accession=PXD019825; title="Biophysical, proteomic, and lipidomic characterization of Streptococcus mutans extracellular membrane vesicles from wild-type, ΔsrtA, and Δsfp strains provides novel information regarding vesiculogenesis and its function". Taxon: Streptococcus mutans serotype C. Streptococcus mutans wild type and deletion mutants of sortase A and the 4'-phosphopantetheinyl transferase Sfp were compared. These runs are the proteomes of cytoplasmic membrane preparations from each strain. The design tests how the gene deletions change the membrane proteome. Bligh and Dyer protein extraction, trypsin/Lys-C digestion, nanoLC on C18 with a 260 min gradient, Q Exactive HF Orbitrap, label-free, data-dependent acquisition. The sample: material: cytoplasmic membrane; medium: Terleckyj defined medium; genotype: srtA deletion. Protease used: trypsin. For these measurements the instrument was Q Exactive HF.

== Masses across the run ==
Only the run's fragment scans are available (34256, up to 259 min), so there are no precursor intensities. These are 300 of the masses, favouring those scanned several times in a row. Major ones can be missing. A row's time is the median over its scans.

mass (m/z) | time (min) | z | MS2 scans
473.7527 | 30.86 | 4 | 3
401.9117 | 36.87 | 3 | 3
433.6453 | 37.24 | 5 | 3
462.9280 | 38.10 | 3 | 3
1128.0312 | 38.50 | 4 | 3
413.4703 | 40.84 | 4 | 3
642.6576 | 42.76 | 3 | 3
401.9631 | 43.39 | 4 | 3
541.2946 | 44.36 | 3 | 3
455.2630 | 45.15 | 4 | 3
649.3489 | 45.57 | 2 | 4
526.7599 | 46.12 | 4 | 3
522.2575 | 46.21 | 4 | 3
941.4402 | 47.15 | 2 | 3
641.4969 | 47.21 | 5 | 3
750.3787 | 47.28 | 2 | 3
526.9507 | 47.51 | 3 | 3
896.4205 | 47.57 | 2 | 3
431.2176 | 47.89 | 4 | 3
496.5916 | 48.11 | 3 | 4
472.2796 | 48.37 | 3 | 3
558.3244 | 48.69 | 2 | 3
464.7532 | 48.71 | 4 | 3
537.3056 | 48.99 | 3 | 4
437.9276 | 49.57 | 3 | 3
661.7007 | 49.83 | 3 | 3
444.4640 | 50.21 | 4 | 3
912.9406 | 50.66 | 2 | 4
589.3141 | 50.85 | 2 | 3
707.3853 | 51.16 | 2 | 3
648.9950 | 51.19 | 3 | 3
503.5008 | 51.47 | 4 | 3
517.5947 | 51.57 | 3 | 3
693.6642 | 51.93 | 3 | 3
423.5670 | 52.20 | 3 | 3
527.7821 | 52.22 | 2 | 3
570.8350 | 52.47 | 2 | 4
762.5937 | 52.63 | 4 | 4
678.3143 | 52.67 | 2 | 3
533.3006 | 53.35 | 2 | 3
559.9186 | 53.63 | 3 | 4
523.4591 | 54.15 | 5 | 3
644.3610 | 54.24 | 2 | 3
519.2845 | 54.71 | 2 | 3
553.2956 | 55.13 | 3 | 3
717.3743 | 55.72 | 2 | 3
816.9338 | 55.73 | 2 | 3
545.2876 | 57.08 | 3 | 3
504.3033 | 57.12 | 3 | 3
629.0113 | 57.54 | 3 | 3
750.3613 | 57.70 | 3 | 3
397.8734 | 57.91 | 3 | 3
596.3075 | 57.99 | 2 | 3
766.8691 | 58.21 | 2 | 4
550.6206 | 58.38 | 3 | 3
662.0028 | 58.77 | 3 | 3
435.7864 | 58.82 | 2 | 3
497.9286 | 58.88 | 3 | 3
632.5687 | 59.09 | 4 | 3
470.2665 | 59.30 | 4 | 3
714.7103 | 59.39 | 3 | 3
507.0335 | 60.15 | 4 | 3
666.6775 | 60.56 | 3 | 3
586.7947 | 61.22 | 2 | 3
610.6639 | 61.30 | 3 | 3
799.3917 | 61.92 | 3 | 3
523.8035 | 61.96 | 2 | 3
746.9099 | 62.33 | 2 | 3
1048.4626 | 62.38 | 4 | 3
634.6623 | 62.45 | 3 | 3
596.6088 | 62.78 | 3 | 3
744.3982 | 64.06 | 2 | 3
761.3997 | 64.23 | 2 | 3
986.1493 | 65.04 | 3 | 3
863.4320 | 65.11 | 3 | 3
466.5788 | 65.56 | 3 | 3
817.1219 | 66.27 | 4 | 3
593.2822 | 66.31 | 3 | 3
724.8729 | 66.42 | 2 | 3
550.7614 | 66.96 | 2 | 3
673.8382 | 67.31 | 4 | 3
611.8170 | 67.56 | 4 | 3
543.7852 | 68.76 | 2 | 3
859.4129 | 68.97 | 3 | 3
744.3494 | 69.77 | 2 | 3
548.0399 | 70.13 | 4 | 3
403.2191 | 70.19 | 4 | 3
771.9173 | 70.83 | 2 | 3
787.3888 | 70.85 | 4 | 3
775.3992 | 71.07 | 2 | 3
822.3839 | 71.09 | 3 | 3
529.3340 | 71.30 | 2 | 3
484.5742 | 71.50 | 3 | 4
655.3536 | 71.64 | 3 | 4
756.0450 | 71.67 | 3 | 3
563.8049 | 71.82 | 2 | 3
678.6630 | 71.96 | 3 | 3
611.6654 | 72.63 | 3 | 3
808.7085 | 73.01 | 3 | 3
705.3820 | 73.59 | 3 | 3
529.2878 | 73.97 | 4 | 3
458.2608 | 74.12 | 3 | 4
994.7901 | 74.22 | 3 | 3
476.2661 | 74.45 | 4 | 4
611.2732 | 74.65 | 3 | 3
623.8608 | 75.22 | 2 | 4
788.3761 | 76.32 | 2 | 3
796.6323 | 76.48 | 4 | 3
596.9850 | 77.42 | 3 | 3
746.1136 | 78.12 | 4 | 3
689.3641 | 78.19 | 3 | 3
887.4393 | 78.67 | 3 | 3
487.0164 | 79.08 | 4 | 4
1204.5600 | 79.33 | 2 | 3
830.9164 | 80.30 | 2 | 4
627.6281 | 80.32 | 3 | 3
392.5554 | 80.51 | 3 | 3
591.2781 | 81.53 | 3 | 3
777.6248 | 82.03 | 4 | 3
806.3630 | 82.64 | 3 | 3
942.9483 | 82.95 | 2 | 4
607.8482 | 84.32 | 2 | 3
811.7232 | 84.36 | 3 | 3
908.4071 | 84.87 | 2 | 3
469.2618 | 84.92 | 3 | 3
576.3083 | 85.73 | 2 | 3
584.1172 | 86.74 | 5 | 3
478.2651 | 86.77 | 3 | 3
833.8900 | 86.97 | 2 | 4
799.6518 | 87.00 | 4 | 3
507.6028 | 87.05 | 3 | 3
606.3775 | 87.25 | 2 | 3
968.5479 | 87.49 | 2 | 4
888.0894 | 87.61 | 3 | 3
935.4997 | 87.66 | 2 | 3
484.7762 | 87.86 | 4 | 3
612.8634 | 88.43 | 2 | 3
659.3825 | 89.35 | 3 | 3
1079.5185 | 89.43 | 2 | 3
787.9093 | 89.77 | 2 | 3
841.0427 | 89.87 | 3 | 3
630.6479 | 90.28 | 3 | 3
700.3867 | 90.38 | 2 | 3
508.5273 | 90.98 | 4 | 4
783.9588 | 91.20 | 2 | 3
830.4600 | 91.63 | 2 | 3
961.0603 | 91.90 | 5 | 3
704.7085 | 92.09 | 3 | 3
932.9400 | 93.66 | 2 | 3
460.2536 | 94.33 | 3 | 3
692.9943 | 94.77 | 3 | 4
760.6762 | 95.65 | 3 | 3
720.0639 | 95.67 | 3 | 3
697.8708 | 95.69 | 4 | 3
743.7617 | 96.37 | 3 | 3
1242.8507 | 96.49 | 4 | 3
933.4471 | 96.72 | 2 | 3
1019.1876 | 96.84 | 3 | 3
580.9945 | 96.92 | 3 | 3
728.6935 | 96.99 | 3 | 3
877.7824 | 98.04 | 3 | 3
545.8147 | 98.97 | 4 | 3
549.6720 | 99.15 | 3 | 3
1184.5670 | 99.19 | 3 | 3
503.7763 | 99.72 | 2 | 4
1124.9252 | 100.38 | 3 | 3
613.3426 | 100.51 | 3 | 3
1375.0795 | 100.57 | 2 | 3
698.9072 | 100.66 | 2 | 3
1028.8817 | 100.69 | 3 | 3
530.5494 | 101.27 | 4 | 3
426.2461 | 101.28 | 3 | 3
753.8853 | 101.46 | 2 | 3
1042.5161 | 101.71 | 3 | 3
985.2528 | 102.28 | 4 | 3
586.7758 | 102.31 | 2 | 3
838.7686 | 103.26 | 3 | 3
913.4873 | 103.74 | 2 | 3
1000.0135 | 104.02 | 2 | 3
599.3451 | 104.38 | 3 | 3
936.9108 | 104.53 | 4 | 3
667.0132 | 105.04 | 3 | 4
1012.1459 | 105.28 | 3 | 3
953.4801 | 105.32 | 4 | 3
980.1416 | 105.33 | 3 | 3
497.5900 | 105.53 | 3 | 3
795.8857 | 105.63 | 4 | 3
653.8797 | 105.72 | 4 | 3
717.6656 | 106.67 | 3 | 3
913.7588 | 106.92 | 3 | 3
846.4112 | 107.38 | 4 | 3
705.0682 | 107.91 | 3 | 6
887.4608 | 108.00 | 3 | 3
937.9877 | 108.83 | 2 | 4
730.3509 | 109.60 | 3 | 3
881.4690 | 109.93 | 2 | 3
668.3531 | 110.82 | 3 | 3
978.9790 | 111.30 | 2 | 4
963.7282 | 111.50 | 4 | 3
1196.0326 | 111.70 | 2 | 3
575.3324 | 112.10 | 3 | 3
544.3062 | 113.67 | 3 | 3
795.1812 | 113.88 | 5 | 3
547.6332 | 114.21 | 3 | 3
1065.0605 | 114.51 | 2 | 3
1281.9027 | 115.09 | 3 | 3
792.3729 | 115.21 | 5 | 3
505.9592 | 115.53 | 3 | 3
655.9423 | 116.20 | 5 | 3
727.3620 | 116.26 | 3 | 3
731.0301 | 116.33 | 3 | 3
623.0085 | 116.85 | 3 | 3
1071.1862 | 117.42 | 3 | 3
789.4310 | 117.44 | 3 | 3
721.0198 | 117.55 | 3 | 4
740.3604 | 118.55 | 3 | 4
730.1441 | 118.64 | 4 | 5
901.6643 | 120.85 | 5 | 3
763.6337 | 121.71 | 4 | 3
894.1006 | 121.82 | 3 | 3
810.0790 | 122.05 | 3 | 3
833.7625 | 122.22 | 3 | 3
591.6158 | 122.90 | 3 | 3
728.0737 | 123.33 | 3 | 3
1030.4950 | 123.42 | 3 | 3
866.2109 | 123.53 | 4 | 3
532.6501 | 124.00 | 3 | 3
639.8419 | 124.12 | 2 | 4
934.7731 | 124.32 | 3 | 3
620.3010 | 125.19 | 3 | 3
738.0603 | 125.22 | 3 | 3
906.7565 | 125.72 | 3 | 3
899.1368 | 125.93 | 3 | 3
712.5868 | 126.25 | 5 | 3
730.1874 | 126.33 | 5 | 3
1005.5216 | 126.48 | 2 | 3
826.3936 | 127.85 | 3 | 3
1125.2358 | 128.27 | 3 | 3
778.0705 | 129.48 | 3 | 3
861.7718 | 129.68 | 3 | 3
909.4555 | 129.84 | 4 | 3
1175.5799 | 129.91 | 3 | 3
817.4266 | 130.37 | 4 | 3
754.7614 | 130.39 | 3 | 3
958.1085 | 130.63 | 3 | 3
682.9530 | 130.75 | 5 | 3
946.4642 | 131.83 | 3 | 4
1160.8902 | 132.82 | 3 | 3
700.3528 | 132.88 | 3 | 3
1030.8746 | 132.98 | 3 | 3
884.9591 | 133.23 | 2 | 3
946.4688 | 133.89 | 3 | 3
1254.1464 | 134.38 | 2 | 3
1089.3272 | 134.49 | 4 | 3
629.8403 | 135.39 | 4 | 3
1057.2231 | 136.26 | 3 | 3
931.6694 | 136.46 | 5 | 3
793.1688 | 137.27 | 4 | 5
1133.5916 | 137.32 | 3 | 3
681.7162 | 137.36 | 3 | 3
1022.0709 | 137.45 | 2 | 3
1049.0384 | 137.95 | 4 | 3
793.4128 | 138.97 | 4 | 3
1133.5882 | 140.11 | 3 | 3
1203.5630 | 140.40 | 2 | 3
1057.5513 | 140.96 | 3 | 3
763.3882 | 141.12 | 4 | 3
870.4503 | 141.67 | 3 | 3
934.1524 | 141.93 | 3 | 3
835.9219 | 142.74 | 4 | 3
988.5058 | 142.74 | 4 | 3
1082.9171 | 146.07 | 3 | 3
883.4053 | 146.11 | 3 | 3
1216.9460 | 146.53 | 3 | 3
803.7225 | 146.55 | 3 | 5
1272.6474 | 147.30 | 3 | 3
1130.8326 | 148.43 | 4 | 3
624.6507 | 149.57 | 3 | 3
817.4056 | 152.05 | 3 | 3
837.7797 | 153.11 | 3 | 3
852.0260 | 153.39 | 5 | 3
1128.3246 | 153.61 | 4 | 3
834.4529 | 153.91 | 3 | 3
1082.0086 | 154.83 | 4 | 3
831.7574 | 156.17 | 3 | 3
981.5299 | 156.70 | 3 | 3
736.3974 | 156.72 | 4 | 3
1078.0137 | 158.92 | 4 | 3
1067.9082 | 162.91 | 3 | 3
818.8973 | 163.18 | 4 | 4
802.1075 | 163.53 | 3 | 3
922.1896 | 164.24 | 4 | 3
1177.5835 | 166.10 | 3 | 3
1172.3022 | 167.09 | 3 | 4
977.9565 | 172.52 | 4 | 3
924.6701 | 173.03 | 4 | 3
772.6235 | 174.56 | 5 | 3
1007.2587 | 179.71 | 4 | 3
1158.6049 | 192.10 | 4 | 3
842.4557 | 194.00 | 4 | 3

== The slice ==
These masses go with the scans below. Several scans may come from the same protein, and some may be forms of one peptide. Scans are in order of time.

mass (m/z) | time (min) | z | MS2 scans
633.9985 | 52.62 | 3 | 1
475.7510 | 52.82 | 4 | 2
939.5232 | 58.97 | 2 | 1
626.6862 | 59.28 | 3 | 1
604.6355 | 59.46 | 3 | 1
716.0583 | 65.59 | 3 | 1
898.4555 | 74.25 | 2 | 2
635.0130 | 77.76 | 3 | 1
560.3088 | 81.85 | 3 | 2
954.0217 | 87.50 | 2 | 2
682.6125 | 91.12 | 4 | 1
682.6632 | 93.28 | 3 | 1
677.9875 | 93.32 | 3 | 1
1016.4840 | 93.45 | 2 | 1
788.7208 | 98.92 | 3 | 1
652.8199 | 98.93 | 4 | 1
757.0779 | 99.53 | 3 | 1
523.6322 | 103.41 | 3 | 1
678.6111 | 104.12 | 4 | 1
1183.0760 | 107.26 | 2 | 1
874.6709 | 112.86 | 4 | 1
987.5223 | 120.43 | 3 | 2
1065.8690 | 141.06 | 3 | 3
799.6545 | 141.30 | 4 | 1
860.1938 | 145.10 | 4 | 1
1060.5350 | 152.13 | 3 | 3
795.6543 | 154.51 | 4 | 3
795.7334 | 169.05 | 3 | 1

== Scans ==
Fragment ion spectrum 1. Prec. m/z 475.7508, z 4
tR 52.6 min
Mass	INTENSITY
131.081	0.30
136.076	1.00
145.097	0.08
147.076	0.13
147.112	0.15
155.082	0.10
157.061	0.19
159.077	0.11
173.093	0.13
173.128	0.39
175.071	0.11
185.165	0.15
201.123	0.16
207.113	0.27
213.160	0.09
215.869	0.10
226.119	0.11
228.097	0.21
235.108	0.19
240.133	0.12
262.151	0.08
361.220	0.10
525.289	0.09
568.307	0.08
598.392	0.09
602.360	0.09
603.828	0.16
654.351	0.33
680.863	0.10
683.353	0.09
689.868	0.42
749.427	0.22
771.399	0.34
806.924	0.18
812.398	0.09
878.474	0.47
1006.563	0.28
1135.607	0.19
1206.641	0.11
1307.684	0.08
Peak assignments: internal-SA-CO = 131.081, immonium Y = 136.076, internal-AT-CO = 145.097, internal-SS-CO = 147.076, y(1) = 147.112, internal-AT-H2O = 155.082, internal-SS-H2O = 157.061, internal-SA = 159.077, internal-AT = 173.093, a(2) = 173.128, internal-SS = 175.071, b(2) = 201.123, internal-AY-CO = 207.113, internal-AY = 235.108, y(9)^2+ = 568.307, y(5) = 602.360, y(10)^2+ = 603.828, y(11)^2+ = 654.351, y(12)-H2O^2+ = 680.863, y(12)^2+ = 689.868, y(6) = 749.427, y(13)^2+ = 771.399, y(14)^2+ = 806.924, y(7) = 878.474, y(8) = 1006.563, y(9) = 1135.607, y(10) = 1206.641, y(11) = 1307.684
Top hit: LSSAYATAEKEFLRGEK (99%)

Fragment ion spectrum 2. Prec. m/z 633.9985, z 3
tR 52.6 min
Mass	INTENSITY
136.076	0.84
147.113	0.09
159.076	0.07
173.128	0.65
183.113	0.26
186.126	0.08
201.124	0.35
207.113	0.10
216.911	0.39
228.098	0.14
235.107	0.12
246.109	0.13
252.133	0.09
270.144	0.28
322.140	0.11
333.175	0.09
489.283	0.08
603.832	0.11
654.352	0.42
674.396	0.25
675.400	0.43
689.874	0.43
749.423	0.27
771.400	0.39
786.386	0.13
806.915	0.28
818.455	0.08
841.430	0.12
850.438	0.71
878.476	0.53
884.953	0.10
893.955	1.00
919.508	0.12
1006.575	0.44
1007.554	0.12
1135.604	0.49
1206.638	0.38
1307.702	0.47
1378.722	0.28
The same neutral mass as scan 1, at another charge and at about the same time. The peaks in common include that scan's y(9), y(10), y(10)^2+, y(11), y(11)^2+, y(12)^2+, y(13)^2+ and y(14)^2+.
Peak assignments: immonium Y = 136.076, y(1) = 147.113, internal-SA = 159.076, a(2) = 173.128, b(2)-H2O = 183.113, b(2) = 201.124, internal-AY-CO = 207.113, internal-SSA-H2O = 228.098, internal-AY = 235.107, internal-SSA = 246.109, b(3)-H2O = 270.144, internal-SAY = 322.140, y(3) = 333.175, y(4) = 489.283, y(10)^2+ = 603.832, y(11)^2+ = 654.352, y(12)^2+ = 689.874, y(6) = 749.423, y(13)^2+ = 771.400, y(14)^2+ = 806.915, y(15)-H2O^2+ = 841.430, y(15)^2+ = 850.438, y(7) = 878.476, y(16)-H2O^2+ = 884.953, y(16)^2+ = 893.955, y(8) = 1006.575, y(9) = 1135.604, y(10) = 1206.638, y(11) = 1307.702, y(12) = 1378.722
Top hit: LSSAYATAEKEFLRGEK (99%)

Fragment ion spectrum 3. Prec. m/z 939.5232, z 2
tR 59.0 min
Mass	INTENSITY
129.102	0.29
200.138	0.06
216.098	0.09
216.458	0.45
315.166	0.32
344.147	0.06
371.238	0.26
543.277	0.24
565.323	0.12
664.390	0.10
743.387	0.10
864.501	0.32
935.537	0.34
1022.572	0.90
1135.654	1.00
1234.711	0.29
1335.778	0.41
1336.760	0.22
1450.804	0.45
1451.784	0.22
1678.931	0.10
Peak assignments: b(2) = 200.138, b(3) = 315.166, internal-DID = 344.147, y(3) = 371.238, b(5) = 543.277, y(5) = 565.323, y(6) = 664.390, b(7) = 743.387, y(8) = 864.501, y(9) = 935.537, y(10) = 1022.572, y(11) = 1135.654, y(12) = 1234.711, y(13) = 1335.778, y(14) = 1450.804, y(16) = 1678.931
Top hit: AKDIDTVISASIVGHPVR (99%)

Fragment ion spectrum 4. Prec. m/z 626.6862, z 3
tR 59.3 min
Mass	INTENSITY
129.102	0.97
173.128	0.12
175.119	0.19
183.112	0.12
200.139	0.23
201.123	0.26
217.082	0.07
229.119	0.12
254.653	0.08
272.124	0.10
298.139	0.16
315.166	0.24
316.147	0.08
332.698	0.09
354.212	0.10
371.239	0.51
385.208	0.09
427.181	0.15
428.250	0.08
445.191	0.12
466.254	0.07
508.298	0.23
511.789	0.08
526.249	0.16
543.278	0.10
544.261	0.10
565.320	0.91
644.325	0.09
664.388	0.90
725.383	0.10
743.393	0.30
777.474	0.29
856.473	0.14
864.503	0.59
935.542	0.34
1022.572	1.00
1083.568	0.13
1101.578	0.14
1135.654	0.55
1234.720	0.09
The same neutral mass as scan 3, at another charge and at about the same time. Recurring here: that scan's y(3), y(5), y(6), y(8), y(9), y(10), y(11) and y(12).
Peak assignments: internal-TV-CO = 173.128, y(1) = 175.119, b(2)-NH3 = 183.112, b(2) = 200.139, internal-TV = 201.123, internal-DT = 217.082, internal-DI = 229.119, y(4)^2+ = 254.653, b(3)-NH3 = 298.139, b(3) = 315.166, y(6)^2+ = 332.698, y(3)-NH3 = 354.212, y(3) = 371.239, b(4) = 428.250, internal-DIDT = 445.191, y(4) = 508.298, y(10)^2+ = 511.789, b(5)-NH3 = 526.249, b(5) = 543.278, y(5) = 565.320, b(6) = 644.325, y(6) = 664.388, b(7)-H2O = 725.383, b(7) = 743.393, y(7) = 777.474, b(8) = 856.473, y(8) = 864.503, y(9) = 935.542, y(10) = 1022.572, b(11)-H2O = 1083.568, b(11) = 1101.578, y(11) = 1135.654, y(12) = 1234.720
Top hit: AKDIDTVISASIVGHPVR (98%)

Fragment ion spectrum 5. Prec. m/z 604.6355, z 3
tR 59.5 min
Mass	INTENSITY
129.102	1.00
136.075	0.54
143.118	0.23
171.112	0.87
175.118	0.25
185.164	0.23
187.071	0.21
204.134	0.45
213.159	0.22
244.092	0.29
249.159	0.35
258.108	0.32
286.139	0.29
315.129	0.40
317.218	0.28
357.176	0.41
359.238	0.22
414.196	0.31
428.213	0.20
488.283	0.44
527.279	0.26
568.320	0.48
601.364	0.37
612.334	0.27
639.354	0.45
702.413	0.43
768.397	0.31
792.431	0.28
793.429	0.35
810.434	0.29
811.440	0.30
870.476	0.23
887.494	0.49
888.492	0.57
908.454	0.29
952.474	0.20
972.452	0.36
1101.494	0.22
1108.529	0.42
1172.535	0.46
Peak assignments: y(1)-H2O = 129.102, a(2) = 143.118, b(2) = 171.112, y(2) = 204.134, internal-GAD = 244.092, internal-ADA = 258.108, internal-DAV = 286.139, internal-GADA = 315.129, y(3) = 317.218, b(4) = 357.176, b(5) = 428.213, b(6) = 527.279, y(6) = 568.320, y(7) = 639.354, y(8) = 768.397, y(10)-CH4SO = 908.454, y(10) = 972.452, y(11) = 1101.494, y(12)-CH4SO = 1108.529, y(12) = 1172.535
Top hit: LGADAVIAEGM(+15.99)EAGGHIGK (99%)

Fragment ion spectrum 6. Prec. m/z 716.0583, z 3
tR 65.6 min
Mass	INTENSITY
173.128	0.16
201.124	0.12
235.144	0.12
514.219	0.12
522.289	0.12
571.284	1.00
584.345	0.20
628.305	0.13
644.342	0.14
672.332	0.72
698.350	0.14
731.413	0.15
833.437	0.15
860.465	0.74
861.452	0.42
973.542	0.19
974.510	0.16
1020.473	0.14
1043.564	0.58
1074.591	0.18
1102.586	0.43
Peak assignments: internal-LS-CO = 173.128, internal-LS = 201.124, y(9)^2+ = 522.289, b(5) = 584.345, b(6) = 731.413, y(7) = 833.437, b(7) = 860.465, b(8) = 973.542, y(9) = 1043.564, a(9) = 1074.591, b(9) = 1102.586
Top hit: SRVQIFELEPLSNEDIKK isolated at M+1 (90%)

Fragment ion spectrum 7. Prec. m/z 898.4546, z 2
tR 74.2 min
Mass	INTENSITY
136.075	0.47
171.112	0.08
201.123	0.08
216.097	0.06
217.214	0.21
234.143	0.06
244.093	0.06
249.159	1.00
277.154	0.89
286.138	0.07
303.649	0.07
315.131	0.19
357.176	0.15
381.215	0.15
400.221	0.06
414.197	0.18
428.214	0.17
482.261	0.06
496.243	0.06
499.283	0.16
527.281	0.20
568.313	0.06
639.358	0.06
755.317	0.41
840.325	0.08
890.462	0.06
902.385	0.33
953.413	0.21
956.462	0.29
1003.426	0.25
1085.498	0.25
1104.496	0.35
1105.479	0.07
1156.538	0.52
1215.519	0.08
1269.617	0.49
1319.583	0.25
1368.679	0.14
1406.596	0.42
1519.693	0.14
Relative to scan 5, the neutral mass is about 15.99 Da lighter. The peaks in common include scan 5's b(2), b(4), b(5), b(6), y(6) and y(7). Moved by the same mass: that scan's y(10) to 956.462, y(11) to 1085.498, y(12) to 1156.538.
Peak assignments: b(2) = 171.112, internal-GAD = 244.093, internal-DAV = 286.138, internal-GADA = 315.131, b(4) = 357.176, a(5) = 400.221, b(5) = 428.214, a(6) = 499.283, b(6) = 527.281, y(6) = 568.313, y(7) = 639.358, y(10) = 956.462, y(11) = 1085.498, y(12) = 1156.538, y(13) = 1269.617, y(14) = 1368.679
Top hit: LGADAVIAEGMEAGGHIGK (99%)
Probably mixed in: LYISSQTTFGSDDFSK [z=2] - y(2) = 234.143, b(2) = 277.154, y(3) = 381.215, y(7) = 755.317, y(8) = 902.385, y(13) = 1406.596, y(14) = 1519.693

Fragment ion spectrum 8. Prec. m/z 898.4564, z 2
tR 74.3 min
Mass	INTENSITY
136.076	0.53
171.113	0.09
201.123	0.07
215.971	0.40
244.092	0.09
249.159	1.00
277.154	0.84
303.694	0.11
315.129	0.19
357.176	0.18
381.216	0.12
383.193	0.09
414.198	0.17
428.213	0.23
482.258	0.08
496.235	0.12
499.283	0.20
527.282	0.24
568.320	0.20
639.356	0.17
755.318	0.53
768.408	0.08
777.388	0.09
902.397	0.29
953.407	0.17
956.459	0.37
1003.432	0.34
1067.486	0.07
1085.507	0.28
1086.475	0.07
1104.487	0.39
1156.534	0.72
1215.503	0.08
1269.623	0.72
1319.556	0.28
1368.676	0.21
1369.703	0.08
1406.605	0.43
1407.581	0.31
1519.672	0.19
The same precursor as scan 7 and at about the same time. Recurring here: that scan's b(5), b(6), y(6), y(7), y(10), y(11), y(12) and y(13).
Peak assignments: b(2) = 171.113, internal-GAD = 244.092, internal-GADA = 315.129, b(4) = 357.176, b(5) = 428.213, b(6) = 527.282, y(6) = 568.320, y(7) = 639.356, y(10) = 956.459, y(11)-H2O = 1067.486, y(11) = 1085.507, y(12) = 1156.534, y(13) = 1269.623
Top hit: LGADAVIAEGMEAGGHIGK (99%)
Probably mixed in: LYISSQTTFGSDDFSK [z=2] - b(2) = 277.154, y(3) = 381.216, y(7) = 755.318, y(9) = 1003.432, y(10) = 1104.487, y(13) = 1406.605

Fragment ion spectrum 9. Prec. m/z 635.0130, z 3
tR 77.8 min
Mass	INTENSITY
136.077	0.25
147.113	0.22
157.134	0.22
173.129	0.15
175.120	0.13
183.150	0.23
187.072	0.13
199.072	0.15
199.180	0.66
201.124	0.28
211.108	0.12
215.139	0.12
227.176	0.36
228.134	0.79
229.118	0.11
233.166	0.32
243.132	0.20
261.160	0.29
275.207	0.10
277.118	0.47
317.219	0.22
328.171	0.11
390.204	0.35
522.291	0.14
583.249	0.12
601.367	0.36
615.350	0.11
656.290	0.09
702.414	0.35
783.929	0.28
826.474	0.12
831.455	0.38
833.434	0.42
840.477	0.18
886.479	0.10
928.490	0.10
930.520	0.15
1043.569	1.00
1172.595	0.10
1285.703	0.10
Peak assignments: y(1) = 147.113, b(2)-NH3 = 211.108, b(2) = 228.134, y(2) = 275.207, internal-IFE = 390.204, y(9)^2+ = 522.291, internal-PLSNED = 656.290, y(7) = 833.434, y(9) = 1043.569, y(11) = 1285.703
Top hit: VQIFELEPLSNEDIKK isolated at M+1 (90%)

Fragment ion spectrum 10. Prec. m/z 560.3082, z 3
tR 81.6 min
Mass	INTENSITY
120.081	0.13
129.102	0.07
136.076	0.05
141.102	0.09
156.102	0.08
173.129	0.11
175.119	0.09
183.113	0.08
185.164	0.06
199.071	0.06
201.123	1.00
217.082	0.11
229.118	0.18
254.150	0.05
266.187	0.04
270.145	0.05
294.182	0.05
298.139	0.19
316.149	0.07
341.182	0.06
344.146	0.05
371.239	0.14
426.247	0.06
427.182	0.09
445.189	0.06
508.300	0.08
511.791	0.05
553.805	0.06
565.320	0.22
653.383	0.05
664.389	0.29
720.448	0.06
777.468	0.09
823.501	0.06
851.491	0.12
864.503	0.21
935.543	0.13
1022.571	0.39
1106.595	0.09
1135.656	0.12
Compared with scan 3, this peptide measures about 199.13 Da lighter. Recurring here: scan 3's y(3), y(5), y(6), y(8), y(9), y(10) and y(11). Shifted by that mass: scan 3's b(5) to 344.146 (b(3) here).
Peak assignments: y(1) = 175.119, internal-DT-H2O = 199.071, a(2) = 201.123, internal-DT = 217.082, b(2) = 229.118, a(3) = 316.149, b(3) = 344.146, y(3) = 371.239, b(4)-H2O = 427.182, b(4) = 445.189, y(4) = 508.300, y(10)^2+ = 511.791, y(5) = 565.320, y(6) = 664.389, y(7) = 777.468, y(8) = 864.503, y(9) = 935.543, y(10) = 1022.571, y(11) = 1135.656
Top hit: DIDTVISASIVGHPVR (99%)

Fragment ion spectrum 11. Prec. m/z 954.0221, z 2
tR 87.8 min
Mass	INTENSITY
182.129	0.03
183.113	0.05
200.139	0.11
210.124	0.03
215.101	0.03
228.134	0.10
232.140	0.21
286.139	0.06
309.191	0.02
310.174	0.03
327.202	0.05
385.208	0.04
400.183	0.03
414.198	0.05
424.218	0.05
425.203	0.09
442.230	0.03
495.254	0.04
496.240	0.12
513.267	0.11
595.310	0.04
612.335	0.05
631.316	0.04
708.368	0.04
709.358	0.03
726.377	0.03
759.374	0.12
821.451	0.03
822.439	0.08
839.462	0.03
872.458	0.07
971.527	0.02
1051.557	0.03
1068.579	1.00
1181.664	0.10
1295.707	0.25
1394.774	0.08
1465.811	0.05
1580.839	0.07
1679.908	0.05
Peak assignments: a(2) = 200.139, b(2)-H2O = 210.124, internal-VD = 215.101, b(2) = 228.134, y(2) = 232.140, internal-VDA = 286.139, b(3)-H2O = 309.191, b(3)-NH3 = 310.174, b(3) = 327.202, internal-VVDA = 385.208, internal-DAVN = 400.183, b(4)-H2O = 424.218, b(4)-NH3 = 425.203, b(4) = 442.230, b(5)-H2O = 495.254, b(5)-NH3 = 496.240, b(5) = 513.267, b(6)-NH3 = 595.310, b(6) = 612.335, y(7) = 631.316, b(7)-H2O = 708.368, b(7)-NH3 = 709.358, b(7) = 726.377, y(9) = 759.374, b(8)-H2O = 821.451, b(8)-NH3 = 822.439, b(8) = 839.462, y(10) = 872.458, y(11) = 971.527, y(12)-NH3 = 1051.557, y(12) = 1068.579, y(13) = 1181.664, y(14) = 1295.707, y(15) = 1394.774, y(16) = 1465.811, y(17) = 1580.839, y(18) = 1679.908
Top hit: QVVDAVNIPVIGAGGVADGR (99%)

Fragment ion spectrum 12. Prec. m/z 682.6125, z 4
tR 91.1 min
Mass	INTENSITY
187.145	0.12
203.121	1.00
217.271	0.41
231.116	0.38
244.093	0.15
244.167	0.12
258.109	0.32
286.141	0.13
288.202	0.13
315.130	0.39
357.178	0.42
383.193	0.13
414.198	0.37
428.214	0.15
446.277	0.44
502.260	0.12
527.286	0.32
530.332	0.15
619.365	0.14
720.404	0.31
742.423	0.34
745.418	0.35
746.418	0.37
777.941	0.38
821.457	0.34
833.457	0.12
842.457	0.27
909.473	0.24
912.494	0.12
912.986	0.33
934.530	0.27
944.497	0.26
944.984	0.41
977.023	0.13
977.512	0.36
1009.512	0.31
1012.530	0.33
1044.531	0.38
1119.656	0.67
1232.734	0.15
Against scan 5, the neutral mass is about 915.54 Da heavier. The peaks in common include scan 5's b(4), b(5) and b(6). Shifted by that mass: that scan's y(2) to 1119.656 (y(10) here), y(3) to 1232.734 (y(11) here).
Peak assignments: internal-GAD = 244.093, internal-ADA = 258.109, internal-DAV = 286.141, internal-GADA = 315.130, b(4) = 357.178, b(5) = 428.214, b(6) = 527.286, y(5) = 619.365, y(6) = 720.404, y(14)^2+ = 742.423, y(15)^2+ = 777.941, y(7) = 821.457, y(16)-H2O^2+ = 833.457, y(16)^2+ = 842.457, y(18)-CH4SO^2+ = 912.494, y(8) = 934.530, y(18)^2+ = 944.497, b(20)-H2O^2+ = 944.984, y(20)-CH4SO^2+ = 1012.530, y(20)^2+ = 1044.531, y(10) = 1119.656, y(11) = 1232.734
Top hit: LGADAVIAEGM(+15.99)EAGGHIGKLTTMTLVR (99%)

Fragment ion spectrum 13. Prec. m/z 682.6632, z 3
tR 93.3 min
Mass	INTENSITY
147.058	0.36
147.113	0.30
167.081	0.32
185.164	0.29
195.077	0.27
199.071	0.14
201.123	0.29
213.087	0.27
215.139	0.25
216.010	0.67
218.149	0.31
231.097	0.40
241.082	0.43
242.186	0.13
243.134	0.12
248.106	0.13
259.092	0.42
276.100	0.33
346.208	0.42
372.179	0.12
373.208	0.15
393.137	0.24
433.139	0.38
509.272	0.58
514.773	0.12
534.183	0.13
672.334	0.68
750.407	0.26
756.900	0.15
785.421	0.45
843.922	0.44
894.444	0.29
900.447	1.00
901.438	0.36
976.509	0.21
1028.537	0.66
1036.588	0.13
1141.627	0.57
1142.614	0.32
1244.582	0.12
Peak assignments: y(1) = 147.113, y(2)-NH3 = 201.123, internal-EI-CO = 215.139, y(2) = 218.149, a(2) = 231.097, b(2)-H2O = 241.082, internal-LK = 242.186, internal-EI = 243.134, internal-TC(+71.04)-CO = 248.106, b(2) = 259.092, internal-TC(+71.04) = 276.100, y(4) = 346.208, internal-EEI = 372.179, internal-C(+71.04)EE = 433.139, y(5) = 509.272, y(9)^2+ = 514.773, b(4) = 534.183, y(6) = 672.334, y(13)^2+ = 756.900, y(7) = 785.421, y(14)^2+ = 843.922, y(15)^2+ = 894.444, y(8) = 900.447, y(9) = 1028.537, y(10) = 1141.627
Top hit: EETC(+71.04)EEILKDLYYGAAK (90%)

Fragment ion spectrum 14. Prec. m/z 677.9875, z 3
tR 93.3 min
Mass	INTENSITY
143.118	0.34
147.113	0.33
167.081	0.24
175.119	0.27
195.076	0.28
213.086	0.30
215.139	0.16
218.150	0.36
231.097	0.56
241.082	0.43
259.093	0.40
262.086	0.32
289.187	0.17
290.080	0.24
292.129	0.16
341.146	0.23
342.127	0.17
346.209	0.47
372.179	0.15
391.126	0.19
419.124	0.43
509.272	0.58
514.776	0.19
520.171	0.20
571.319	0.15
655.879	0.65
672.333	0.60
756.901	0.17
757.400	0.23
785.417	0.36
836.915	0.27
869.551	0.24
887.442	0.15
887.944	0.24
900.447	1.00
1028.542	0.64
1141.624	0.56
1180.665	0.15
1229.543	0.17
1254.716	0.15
Against scan 13, this peptide measures about 14.03 Da lighter. Shared peaks include scan 13's y(5), y(6), y(7), y(8), y(9), y(9)^2+, y(10) and y(13)^2+. Shifted by that mass, divided by the ion's charge: scan 13's y(14)^2+ to 836.915, y(15)^2+ to 887.442.
Peak assignments: y(1) = 147.113, y(2) = 218.150, a(2) = 231.097, b(2)-H2O = 241.082, b(2) = 259.093, internal-TC(+57.02) = 262.086, y(3) = 289.187, internal-C(+57.02)E = 290.080, internal-YGA = 292.129, b(3)-H2O = 342.127, y(4) = 346.209, internal-EEI = 372.179, internal-ETC(+57.02) = 391.126, internal-C(+57.02)EE = 419.124, y(5) = 509.272, y(9)^2+ = 514.776, b(4) = 520.171, y(10)^2+ = 571.319, y(6) = 672.333, y(13)^2+ = 756.901, y(13)^2+ iso1 = 757.400, y(7) = 785.417, y(14)^2+ = 836.915, y(15)^2+ = 887.442, y(15)^2+ iso1 = 887.944, y(8) = 900.447, y(9) = 1028.542, y(10) = 1141.624, b(10)-H2O = 1229.543, y(11) = 1254.716
Top hit: EETC(+57.02)EEILKDLYYGAAK (99%)

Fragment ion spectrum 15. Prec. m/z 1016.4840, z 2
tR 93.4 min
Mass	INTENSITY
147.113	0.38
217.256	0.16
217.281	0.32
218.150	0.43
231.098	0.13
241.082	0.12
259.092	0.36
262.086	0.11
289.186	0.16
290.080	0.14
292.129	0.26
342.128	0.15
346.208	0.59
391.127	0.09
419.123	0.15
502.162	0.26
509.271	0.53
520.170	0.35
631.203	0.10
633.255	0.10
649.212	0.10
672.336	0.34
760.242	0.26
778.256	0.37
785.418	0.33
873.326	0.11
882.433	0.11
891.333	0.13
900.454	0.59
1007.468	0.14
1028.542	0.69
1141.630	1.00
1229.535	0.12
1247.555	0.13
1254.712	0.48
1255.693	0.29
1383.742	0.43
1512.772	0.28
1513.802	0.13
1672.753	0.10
The same neutral mass as scan 14, at another charge and at about the same time. The peaks in common include that scan's y(4), y(5), y(6), y(7), y(8), y(9), y(10) and y(11).
Peak assignments: y(1) = 147.113, y(2) = 218.150, a(2) = 231.098, b(2)-H2O = 241.082, b(2) = 259.092, internal-TC(+57.02) = 262.086, y(3) = 289.186, internal-C(+57.02)E = 290.080, internal-YGA = 292.129, b(3)-H2O = 342.128, y(4) = 346.208, internal-ETC(+57.02) = 391.127, internal-C(+57.02)EE = 419.123, b(4)-H2O = 502.162, y(5) = 509.271, b(4) = 520.170, b(5)-H2O = 631.203, b(5) = 649.212, y(6) = 672.336, b(6)-H2O = 760.242, b(6) = 778.256, y(7) = 785.418, b(7)-H2O = 873.326, y(8)-H2O = 882.433, b(7) = 891.333, y(8) = 900.454, prec-H2O^2+ = 1007.468, y(9) = 1028.542, y(10) = 1141.630, b(10)-H2O = 1229.535, b(10) = 1247.555, y(11) = 1254.712, y(12) = 1383.742, y(13) = 1512.772
Top hit: EETC(+57.02)EEILKDLYYGAAK (99%)

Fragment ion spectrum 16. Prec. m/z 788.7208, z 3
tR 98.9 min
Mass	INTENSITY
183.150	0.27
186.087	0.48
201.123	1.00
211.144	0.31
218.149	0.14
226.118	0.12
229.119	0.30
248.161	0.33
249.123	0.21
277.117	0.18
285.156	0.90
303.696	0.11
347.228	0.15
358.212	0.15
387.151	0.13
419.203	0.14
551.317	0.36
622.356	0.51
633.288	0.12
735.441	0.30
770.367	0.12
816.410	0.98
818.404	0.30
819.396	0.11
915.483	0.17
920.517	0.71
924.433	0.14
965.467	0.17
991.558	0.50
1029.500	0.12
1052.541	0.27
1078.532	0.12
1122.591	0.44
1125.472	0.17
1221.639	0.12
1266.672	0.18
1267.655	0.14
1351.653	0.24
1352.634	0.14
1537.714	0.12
Peak assignments: b(2) = 186.087, internal-VT = 201.123, y(2) = 248.161, b(3) = 285.156, y(3) = 347.228, internal-VDGD = 387.151, y(5) = 551.317, y(6) = 622.356, y(7) = 735.441, b(8) = 770.367, y(9) = 920.517, y(10) = 991.558, y(11) = 1122.591, b(12)-H2O = 1125.472
Top hit: NAVVDGDVDNGSVMAGQIAGFVTK (90%)

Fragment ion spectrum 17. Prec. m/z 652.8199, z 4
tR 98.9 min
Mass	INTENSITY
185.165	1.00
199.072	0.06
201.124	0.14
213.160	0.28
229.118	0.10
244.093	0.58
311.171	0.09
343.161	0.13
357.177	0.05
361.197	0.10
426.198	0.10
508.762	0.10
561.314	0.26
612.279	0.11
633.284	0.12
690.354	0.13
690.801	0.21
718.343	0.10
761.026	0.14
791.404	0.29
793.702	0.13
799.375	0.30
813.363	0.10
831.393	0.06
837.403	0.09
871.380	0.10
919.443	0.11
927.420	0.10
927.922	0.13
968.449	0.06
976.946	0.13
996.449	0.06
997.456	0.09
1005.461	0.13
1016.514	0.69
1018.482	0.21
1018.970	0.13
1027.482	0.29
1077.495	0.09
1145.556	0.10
Peak assignments: no ion series assigned
Top hit: no reliable match

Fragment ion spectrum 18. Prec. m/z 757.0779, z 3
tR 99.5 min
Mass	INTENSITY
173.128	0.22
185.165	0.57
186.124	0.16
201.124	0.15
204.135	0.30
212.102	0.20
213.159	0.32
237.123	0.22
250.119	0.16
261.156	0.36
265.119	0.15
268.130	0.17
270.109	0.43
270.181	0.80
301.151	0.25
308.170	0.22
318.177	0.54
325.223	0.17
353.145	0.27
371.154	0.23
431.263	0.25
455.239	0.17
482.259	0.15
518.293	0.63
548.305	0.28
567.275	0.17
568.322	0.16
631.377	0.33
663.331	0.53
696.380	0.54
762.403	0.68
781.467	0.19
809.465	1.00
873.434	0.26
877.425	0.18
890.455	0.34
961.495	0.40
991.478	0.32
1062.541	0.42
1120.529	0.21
Peak assignments: internal-SL-CO = 173.128, y(2)-H2O = 186.124, internal-SL = 201.124, y(2) = 204.135, y(3) = 261.156, internal-TAQ = 301.151, b(3) = 308.170, b(4) = 455.239, y(6) = 548.305, b(5) = 568.322, y(7) = 663.331, b(6) = 696.380, y(8) = 762.403, a(7) = 781.467, b(7) = 809.465, y(9)-NH3 = 873.434, y(9) = 890.455, y(10) = 961.495, y(11) = 1062.541
Top hit: GIHFLQIPTSLTAQVDSSIGGK (99%)

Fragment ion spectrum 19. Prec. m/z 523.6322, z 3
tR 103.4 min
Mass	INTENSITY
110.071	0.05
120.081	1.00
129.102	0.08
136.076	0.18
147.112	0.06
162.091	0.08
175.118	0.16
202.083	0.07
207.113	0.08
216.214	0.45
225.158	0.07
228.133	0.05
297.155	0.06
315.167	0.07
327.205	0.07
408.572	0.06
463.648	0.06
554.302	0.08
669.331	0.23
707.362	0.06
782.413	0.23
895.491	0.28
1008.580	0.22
Peak assignments: immonium H = 110.071, immonium F = 120.081, y(1) = 175.118, internal-SGG = 202.083, a(2) = 207.113, internal-GGL = 228.133, internal-SGGL = 315.167, y(4) = 554.302, y(5) = 669.331, y(6) = 782.413, y(7) = 895.491, y(8) = 1008.580
Top hit: FSGGLVLLLDEIHR (90%)

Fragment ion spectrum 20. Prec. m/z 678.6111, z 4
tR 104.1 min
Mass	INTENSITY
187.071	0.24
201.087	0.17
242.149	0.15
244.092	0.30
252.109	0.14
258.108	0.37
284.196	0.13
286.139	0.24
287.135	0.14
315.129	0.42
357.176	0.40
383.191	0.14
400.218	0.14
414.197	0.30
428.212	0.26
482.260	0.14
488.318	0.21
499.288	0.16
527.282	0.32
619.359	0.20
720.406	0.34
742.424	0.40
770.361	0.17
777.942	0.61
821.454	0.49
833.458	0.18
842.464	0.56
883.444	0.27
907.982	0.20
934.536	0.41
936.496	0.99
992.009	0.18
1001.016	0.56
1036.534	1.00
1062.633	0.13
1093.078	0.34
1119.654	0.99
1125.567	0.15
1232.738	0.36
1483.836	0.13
Compared with scan 12, the neutral mass is about 16.01 Da lighter. The peaks in common include scan 12's y(6), y(7), y(8), y(10), y(11), y(14)^2+, y(15)^2+ and y(16)^2+. Moved by the same mass, divided by the ion's charge: that scan's y(18)^2+ to 936.496, y(20)^2+ to 1036.534.
Peak assignments: internal-AD = 187.071, internal-AE = 201.087, b(3) = 242.149, internal-GAD = 244.092, internal-GGH = 252.109, internal-ADA = 258.108, internal-AVI = 284.196, internal-DAV = 286.139, internal-GADA = 315.129, b(4) = 357.176, a(5) = 400.218, b(5) = 428.212, y(4) = 488.318, a(6) = 499.288, b(6) = 527.282, y(5) = 619.359, y(6) = 720.406, y(14)^2+ = 742.424, y(15)^2+ = 777.942, y(7) = 821.454, y(16)-H2O^2+ = 833.458, y(16)^2+ = 842.464, y(17)^2+ = 907.982, y(8) = 934.536, y(18)^2+ = 936.496, y(19)-H2O^2+ = 992.009, y(19)^2+ = 1001.016, y(20)^2+ = 1036.534, y(9) = 1062.633, y(21)^2+ = 1093.078, y(10) = 1119.654, y(11) = 1232.738, y(14) = 1483.836
Top hit: LGADAVIAEGMEAGGHIGKLTTMTLVR (99%)

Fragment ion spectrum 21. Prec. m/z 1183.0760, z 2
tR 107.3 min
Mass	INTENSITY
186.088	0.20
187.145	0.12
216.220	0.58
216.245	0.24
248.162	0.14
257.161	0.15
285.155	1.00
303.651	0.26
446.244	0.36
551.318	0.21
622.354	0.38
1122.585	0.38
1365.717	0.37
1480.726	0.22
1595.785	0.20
Against scan 16, this peptide measures about 1.00 Da heavier. Recurring here: scan 16's b(2), b(3), y(2), y(5), y(6) and y(11).
Peak assignments: b(2) = 186.088, y(2) = 248.162, a(3) = 257.161, b(3) = 285.155, y(5) = 551.318, y(6) = 622.354, y(11) = 1122.585, y(14) = 1365.717, y(15) = 1480.726, y(16) = 1595.785
Top hit: NAVVDGDVDN(+0.98)GSVMAGQIAGFVTK (85%) or anything else (15%)

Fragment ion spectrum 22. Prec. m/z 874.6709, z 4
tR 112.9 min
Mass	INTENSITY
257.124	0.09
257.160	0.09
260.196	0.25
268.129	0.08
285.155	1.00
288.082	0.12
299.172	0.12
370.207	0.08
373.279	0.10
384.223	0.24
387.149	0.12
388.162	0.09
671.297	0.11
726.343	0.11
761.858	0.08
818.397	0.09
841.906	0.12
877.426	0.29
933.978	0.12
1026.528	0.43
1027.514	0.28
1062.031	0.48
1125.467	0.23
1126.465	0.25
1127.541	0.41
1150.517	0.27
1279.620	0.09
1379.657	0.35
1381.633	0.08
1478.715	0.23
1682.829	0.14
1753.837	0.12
Compared with scan 16, the neutral mass is about 1131.51 Da heavier. The peaks in common include scan 16's b(3). Moved by the same mass: scan 16's y(2) to 1379.657 (y(11) here), y(3) to 1478.715 (y(12) here), y(5) to 1682.829 (y(14) here), y(6) to 1753.837 (y(15) here).
Peak assignments: internal-AGQ = 257.124, a(3) = 257.160, y(2) = 260.196, b(3)-NH3 = 268.129, b(3) = 285.155, internal-DGD = 288.082, internal-GQI = 299.172, internal-AGQI = 370.207, y(3) = 373.279, b(4) = 384.223, internal-VDGD = 387.149, internal-MAGQ = 388.162, b(7) = 671.297, y(14)^2+ = 841.906, y(15)^2+ = 877.426, y(16)^2+ = 933.978, y(18)^2+ = 1026.528, y(19)^2+ = 1062.031, b(12)-H2O = 1125.467, b(12)-NH3 = 1126.465, y(20)^2+ = 1127.541, y(9) = 1150.517, y(11) = 1379.657, y(12) = 1478.715, y(14) = 1682.829, y(15) = 1753.837
Top hit: NAVVDGDVDNGSVMAGQIAGFVTKEETC(+57.02)EEILK (90%)

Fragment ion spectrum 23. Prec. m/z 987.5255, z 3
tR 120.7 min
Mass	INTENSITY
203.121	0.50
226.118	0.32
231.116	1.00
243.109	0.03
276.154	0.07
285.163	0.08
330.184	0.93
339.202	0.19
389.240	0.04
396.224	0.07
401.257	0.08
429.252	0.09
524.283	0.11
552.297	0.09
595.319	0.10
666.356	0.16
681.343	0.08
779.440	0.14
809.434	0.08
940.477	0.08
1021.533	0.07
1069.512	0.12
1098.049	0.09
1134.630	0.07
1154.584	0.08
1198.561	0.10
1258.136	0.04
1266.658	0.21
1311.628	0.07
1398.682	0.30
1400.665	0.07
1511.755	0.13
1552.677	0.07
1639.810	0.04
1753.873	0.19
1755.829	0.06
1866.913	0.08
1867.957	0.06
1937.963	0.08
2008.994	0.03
Peak assignments: a(2) = 203.121, internal-PQ = 226.118, b(2) = 231.116, internal-NQ = 243.109, y(2) = 276.154, b(3) = 330.184, internal-PQL = 339.202, y(3) = 389.240, y(6)-H2O^2+ = 396.224, a(4) = 401.257, b(4) = 429.252, internal-PQLGQ = 524.283, y(4) = 552.297, internal-PQLGQA = 595.319, y(5) = 681.343, y(6) = 809.434, y(7) = 940.477, y(8) = 1069.512, y(9) = 1198.561, y(22)-NH3^2+ = 1258.136, y(22)^2+ = 1266.658, y(10) = 1311.628, y(11) = 1398.682, y(12) = 1511.755, y(13) = 1639.810, y(14) = 1753.873, y(16) = 1937.963, y(17) = 2008.994
Top hit: MVVVPQLGQAAINQISLEEMKEYLEK (99%)

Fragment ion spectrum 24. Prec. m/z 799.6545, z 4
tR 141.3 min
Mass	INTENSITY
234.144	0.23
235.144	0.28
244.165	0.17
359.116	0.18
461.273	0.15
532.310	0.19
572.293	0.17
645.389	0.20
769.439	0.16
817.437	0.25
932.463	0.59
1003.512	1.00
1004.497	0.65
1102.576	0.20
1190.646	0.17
Peak assignments: y(2) = 234.144, internal-ADGD = 359.116, y(5) = 461.273, y(6) = 532.310, y(7) = 645.389, y(9) = 817.437, y(10) = 932.463, y(11) = 1003.512, y(12) = 1102.576
Top hit: ITELLDIEYPIFQGGM(+15.99)AWVADGDLAGAVSK (90%)

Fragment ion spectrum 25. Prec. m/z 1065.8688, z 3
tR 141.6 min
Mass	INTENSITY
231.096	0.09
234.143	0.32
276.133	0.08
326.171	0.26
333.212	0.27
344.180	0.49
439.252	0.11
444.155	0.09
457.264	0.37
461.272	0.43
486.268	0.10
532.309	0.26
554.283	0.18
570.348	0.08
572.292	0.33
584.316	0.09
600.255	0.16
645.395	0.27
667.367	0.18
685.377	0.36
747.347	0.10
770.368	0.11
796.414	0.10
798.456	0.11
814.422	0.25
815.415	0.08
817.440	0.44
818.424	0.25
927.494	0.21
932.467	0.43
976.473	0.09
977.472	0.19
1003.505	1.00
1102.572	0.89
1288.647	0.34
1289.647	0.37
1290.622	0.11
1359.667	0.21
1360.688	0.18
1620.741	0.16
Same neutral mass as scan 24, in a different charge state and at about the same time. Shared peaks include that scan's y(2), y(5), y(6), y(7), y(9), y(10), y(11) and y(12).
Peak assignments: internal-TE = 231.096, y(2) = 234.143, internal-FQ = 276.133, b(3)-H2O = 326.171, y(3) = 333.212, b(3) = 344.180, b(4)-H2O = 439.252, b(4) = 457.264, y(5) = 461.272, internal-PIFQ = 486.268, y(6) = 532.309, b(5) = 570.348, y(7) = 645.395, b(6)-H2O = 667.367, b(6) = 685.377, b(7) = 798.456, y(9) = 817.440, b(8) = 927.494, y(10) = 932.467, y(11) = 1003.505, y(12) = 1102.572, y(13) = 1288.647, y(13) iso1 = 1289.647
Top hit: ITELLDIEYPIFQGGM(+15.99)AWVADGDLAGAVSK (99%)

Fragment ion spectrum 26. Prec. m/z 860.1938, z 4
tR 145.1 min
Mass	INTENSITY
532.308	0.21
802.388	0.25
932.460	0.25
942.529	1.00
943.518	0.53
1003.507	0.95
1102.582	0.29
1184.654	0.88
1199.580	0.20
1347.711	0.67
Peak assignments: y(6) = 532.308, y(10) = 932.460, b(8) = 942.529, y(11) = 1003.507, y(12) = 1102.582, b(10) = 1184.654, b(11) = 1347.711
Top hit: TRITELLDIEYPIFQGGMAWVADGDLAGAVSK isolated at M+1 (60%) or anything else (40%)

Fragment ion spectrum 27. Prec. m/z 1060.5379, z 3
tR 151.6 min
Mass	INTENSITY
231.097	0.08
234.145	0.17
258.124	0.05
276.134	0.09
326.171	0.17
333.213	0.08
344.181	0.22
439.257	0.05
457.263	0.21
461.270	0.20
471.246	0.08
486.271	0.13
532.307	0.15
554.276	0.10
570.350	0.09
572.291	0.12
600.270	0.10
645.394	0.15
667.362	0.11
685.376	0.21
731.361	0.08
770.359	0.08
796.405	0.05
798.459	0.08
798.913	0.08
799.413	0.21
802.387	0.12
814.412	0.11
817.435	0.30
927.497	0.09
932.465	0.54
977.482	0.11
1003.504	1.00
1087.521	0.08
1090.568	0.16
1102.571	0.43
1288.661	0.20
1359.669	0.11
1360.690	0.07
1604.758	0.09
Relative to scan 25, this peptide measures about 15.99 Da lighter. The peaks in common include that scan's y(5), y(6), y(7), y(9), y(10), y(11), y(12) and y(13).
Peak assignments: internal-TE = 231.097, y(2) = 234.145, internal-AW = 258.124, internal-FQ = 276.134, b(3)-H2O = 326.171, y(3) = 333.213, b(3) = 344.181, b(4)-H2O = 439.257, b(4) = 457.263, y(5) = 461.270, internal-ELLD = 471.246, internal-PIFQ = 486.271, y(6) = 532.307, b(5) = 570.350, y(7) = 645.394, b(6)-H2O = 667.362, b(6) = 685.376, b(7) = 798.459, y(9) = 817.435, b(8) = 927.497, y(10) = 932.465, y(11) = 1003.504, b(9) = 1090.568, y(12) = 1102.571, y(13) = 1288.661, y(14) = 1359.669, y(17) = 1604.758
Top hit: ITELLDIEYPIFQGGMAWVADGDLAGAVSK (99%)

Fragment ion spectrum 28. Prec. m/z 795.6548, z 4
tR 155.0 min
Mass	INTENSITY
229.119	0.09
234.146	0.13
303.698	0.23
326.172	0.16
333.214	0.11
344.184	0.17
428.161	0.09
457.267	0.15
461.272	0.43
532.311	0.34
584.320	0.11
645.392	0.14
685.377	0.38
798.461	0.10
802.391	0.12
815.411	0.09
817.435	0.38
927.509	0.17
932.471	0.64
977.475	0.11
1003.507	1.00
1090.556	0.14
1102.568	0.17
The same neutral mass as scan 27, at another charge, but 3 min later. The peaks in common include scan 27's y(3), y(5), y(6), y(7), y(9), y(10), y(11) and y(12).
Peak assignments: internal-LD = 229.119, y(2) = 234.146, b(3)-H2O = 326.172, y(3) = 333.214, b(3) = 344.184, b(4) = 457.267, y(5) = 461.272, y(6) = 532.311, y(7) = 645.392, b(6) = 685.377, b(7) = 798.461, y(9) = 817.435, b(8) = 927.509, y(10) = 932.471, y(11) = 1003.507, b(9) = 1090.556, y(12) = 1102.568
Top hit: ITELLDIEYPIFQGGMAWVADGDLAGAVSK (99%)

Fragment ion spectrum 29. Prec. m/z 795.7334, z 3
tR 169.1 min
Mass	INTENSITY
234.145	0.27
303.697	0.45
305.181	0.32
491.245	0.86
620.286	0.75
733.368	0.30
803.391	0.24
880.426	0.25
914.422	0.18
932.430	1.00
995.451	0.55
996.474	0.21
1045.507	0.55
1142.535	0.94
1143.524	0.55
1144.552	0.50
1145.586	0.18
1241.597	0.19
Peak assignments: y(2) = 234.145, y(3) = 305.181, y(5) = 491.245, y(6) = 620.286, y(7) = 733.368, b(8) = 803.391, y(8) = 880.426, b(9)-H2O = 914.422, b(9) = 932.430, y(9) = 995.451, b(10) = 1045.507, y(10) = 1142.535, y(11) = 1241.597
Top hit: LGLEDAGFEIVVFDFLEGEASK (99%)

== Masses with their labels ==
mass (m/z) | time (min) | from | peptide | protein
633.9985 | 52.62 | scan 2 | LSSAYATAEKEFLRGEK | fabK
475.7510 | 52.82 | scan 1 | LSSAYATAEKEFLRGEK | fabK
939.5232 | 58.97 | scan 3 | AKDIDTVISASIVGHPVR | fabK
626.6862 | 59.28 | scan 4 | AKDIDTVISASIVGHPVR | fabK
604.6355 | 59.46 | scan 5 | LGADAVIAEGM(+15.99)EAGGHIGK | fabK
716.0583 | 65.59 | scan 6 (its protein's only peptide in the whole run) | SRVQIFELEPLSNEDIKK isolated at M+1 | Replication-associated recombination protein A (A0AAX1K137) (rests on one peptide)
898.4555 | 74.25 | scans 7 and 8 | LGADAVIAEGMEAGGHIGK | fabK
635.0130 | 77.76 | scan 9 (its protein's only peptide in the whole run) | VQIFELEPLSNEDIKK isolated at M+1 | Replication-associated recombination protein A (A0AAX1K137) (rests on one peptide)
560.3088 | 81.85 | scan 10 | DIDTVISASIVGHPVR | fabK
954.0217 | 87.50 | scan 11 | QVVDAVNIPVIGAGGVADGR | fabK
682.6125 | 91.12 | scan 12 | LGADAVIAEGM(+15.99)EAGGHIGKLTTMTLVR | fabK
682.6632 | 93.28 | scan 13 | EETC(+71.04)EEILKDLYYGAAK | fabK
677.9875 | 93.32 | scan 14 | EETC(+57.02)EEILKDLYYGAAK | fabK
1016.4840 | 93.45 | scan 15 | EETC(+57.02)EEILKDLYYGAAK | fabK
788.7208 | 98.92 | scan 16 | NAVVDGDVDNGSVMAGQIAGFVTK | fabK
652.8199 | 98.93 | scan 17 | unlabelled | -
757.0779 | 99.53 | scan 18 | GIHFLQIPTSLTAQVDSSIGGK | aroB
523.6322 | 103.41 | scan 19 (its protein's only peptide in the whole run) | FSGGLVLLLDEIHR | Replication-associated recombination protein A (A0AAX1K137) (rests on one peptide)
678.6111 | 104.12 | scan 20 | LGADAVIAEGMEAGGHIGKLTTMTLVR | fabK
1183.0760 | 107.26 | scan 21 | NAVVDGDVDN(+0.98)GSVMAGQIAGFVTK | fabK
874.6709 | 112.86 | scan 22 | NAVVDGDVDNGSVMAGQIAGFVTKEETC(+57.02)EEILK | fabK
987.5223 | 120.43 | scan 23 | MVVVPQLGQAAINQISLEEMKEYLEK | aroB
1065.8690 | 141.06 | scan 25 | ITELLDIEYPIFQGGM(+15.99)AWVADGDLAGAVSK | fabK
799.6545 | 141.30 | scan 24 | ITELLDIEYPIFQGGM(+15.99)AWVADGDLAGAVSK | fabK
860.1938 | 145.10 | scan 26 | TRITELLDIEYPIFQGGMAWVADGDLAGAVSK isolated at M+1 (uncertain) | fabK, if the peptide is right
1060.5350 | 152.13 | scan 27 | ITELLDIEYPIFQGGMAWVADGDLAGAVSK | fabK
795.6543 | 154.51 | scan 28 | ITELLDIEYPIFQGGMAWVADGDLAGAVSK | fabK
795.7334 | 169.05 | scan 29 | LGLEDAGFEIVVFDFLEGEASK | aroB

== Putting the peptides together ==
- Scans 1, 2, 3, 4, 5, 7, 8, 10, 11, 12, 13, 14, 15, 16, 20, 21, 22, 24, 25, 27 and 28: 10 peptides of Probable nitronate monooxygenase (fabK, A0AAX1K2D7). These scans cover residues 5-34, 129-175, 213-230, 236-252 and 267-307 of its 321 residues. Scan 26 may belong here too.
- Scans 6, 9 and 19: 3 peptides of Replication-associated recombination protein A (IGS65_007070, A0AAX1K137). These scans cover residues 89-102 and 140-157 of its 422 residues.
- Scans 18, 23 and 29: 3 peptides of 3-dehydroquinate synthase (aroB, Q8DUW2). These scans cover residues 55-76, 121-142 and 330-355 of its 355 residues.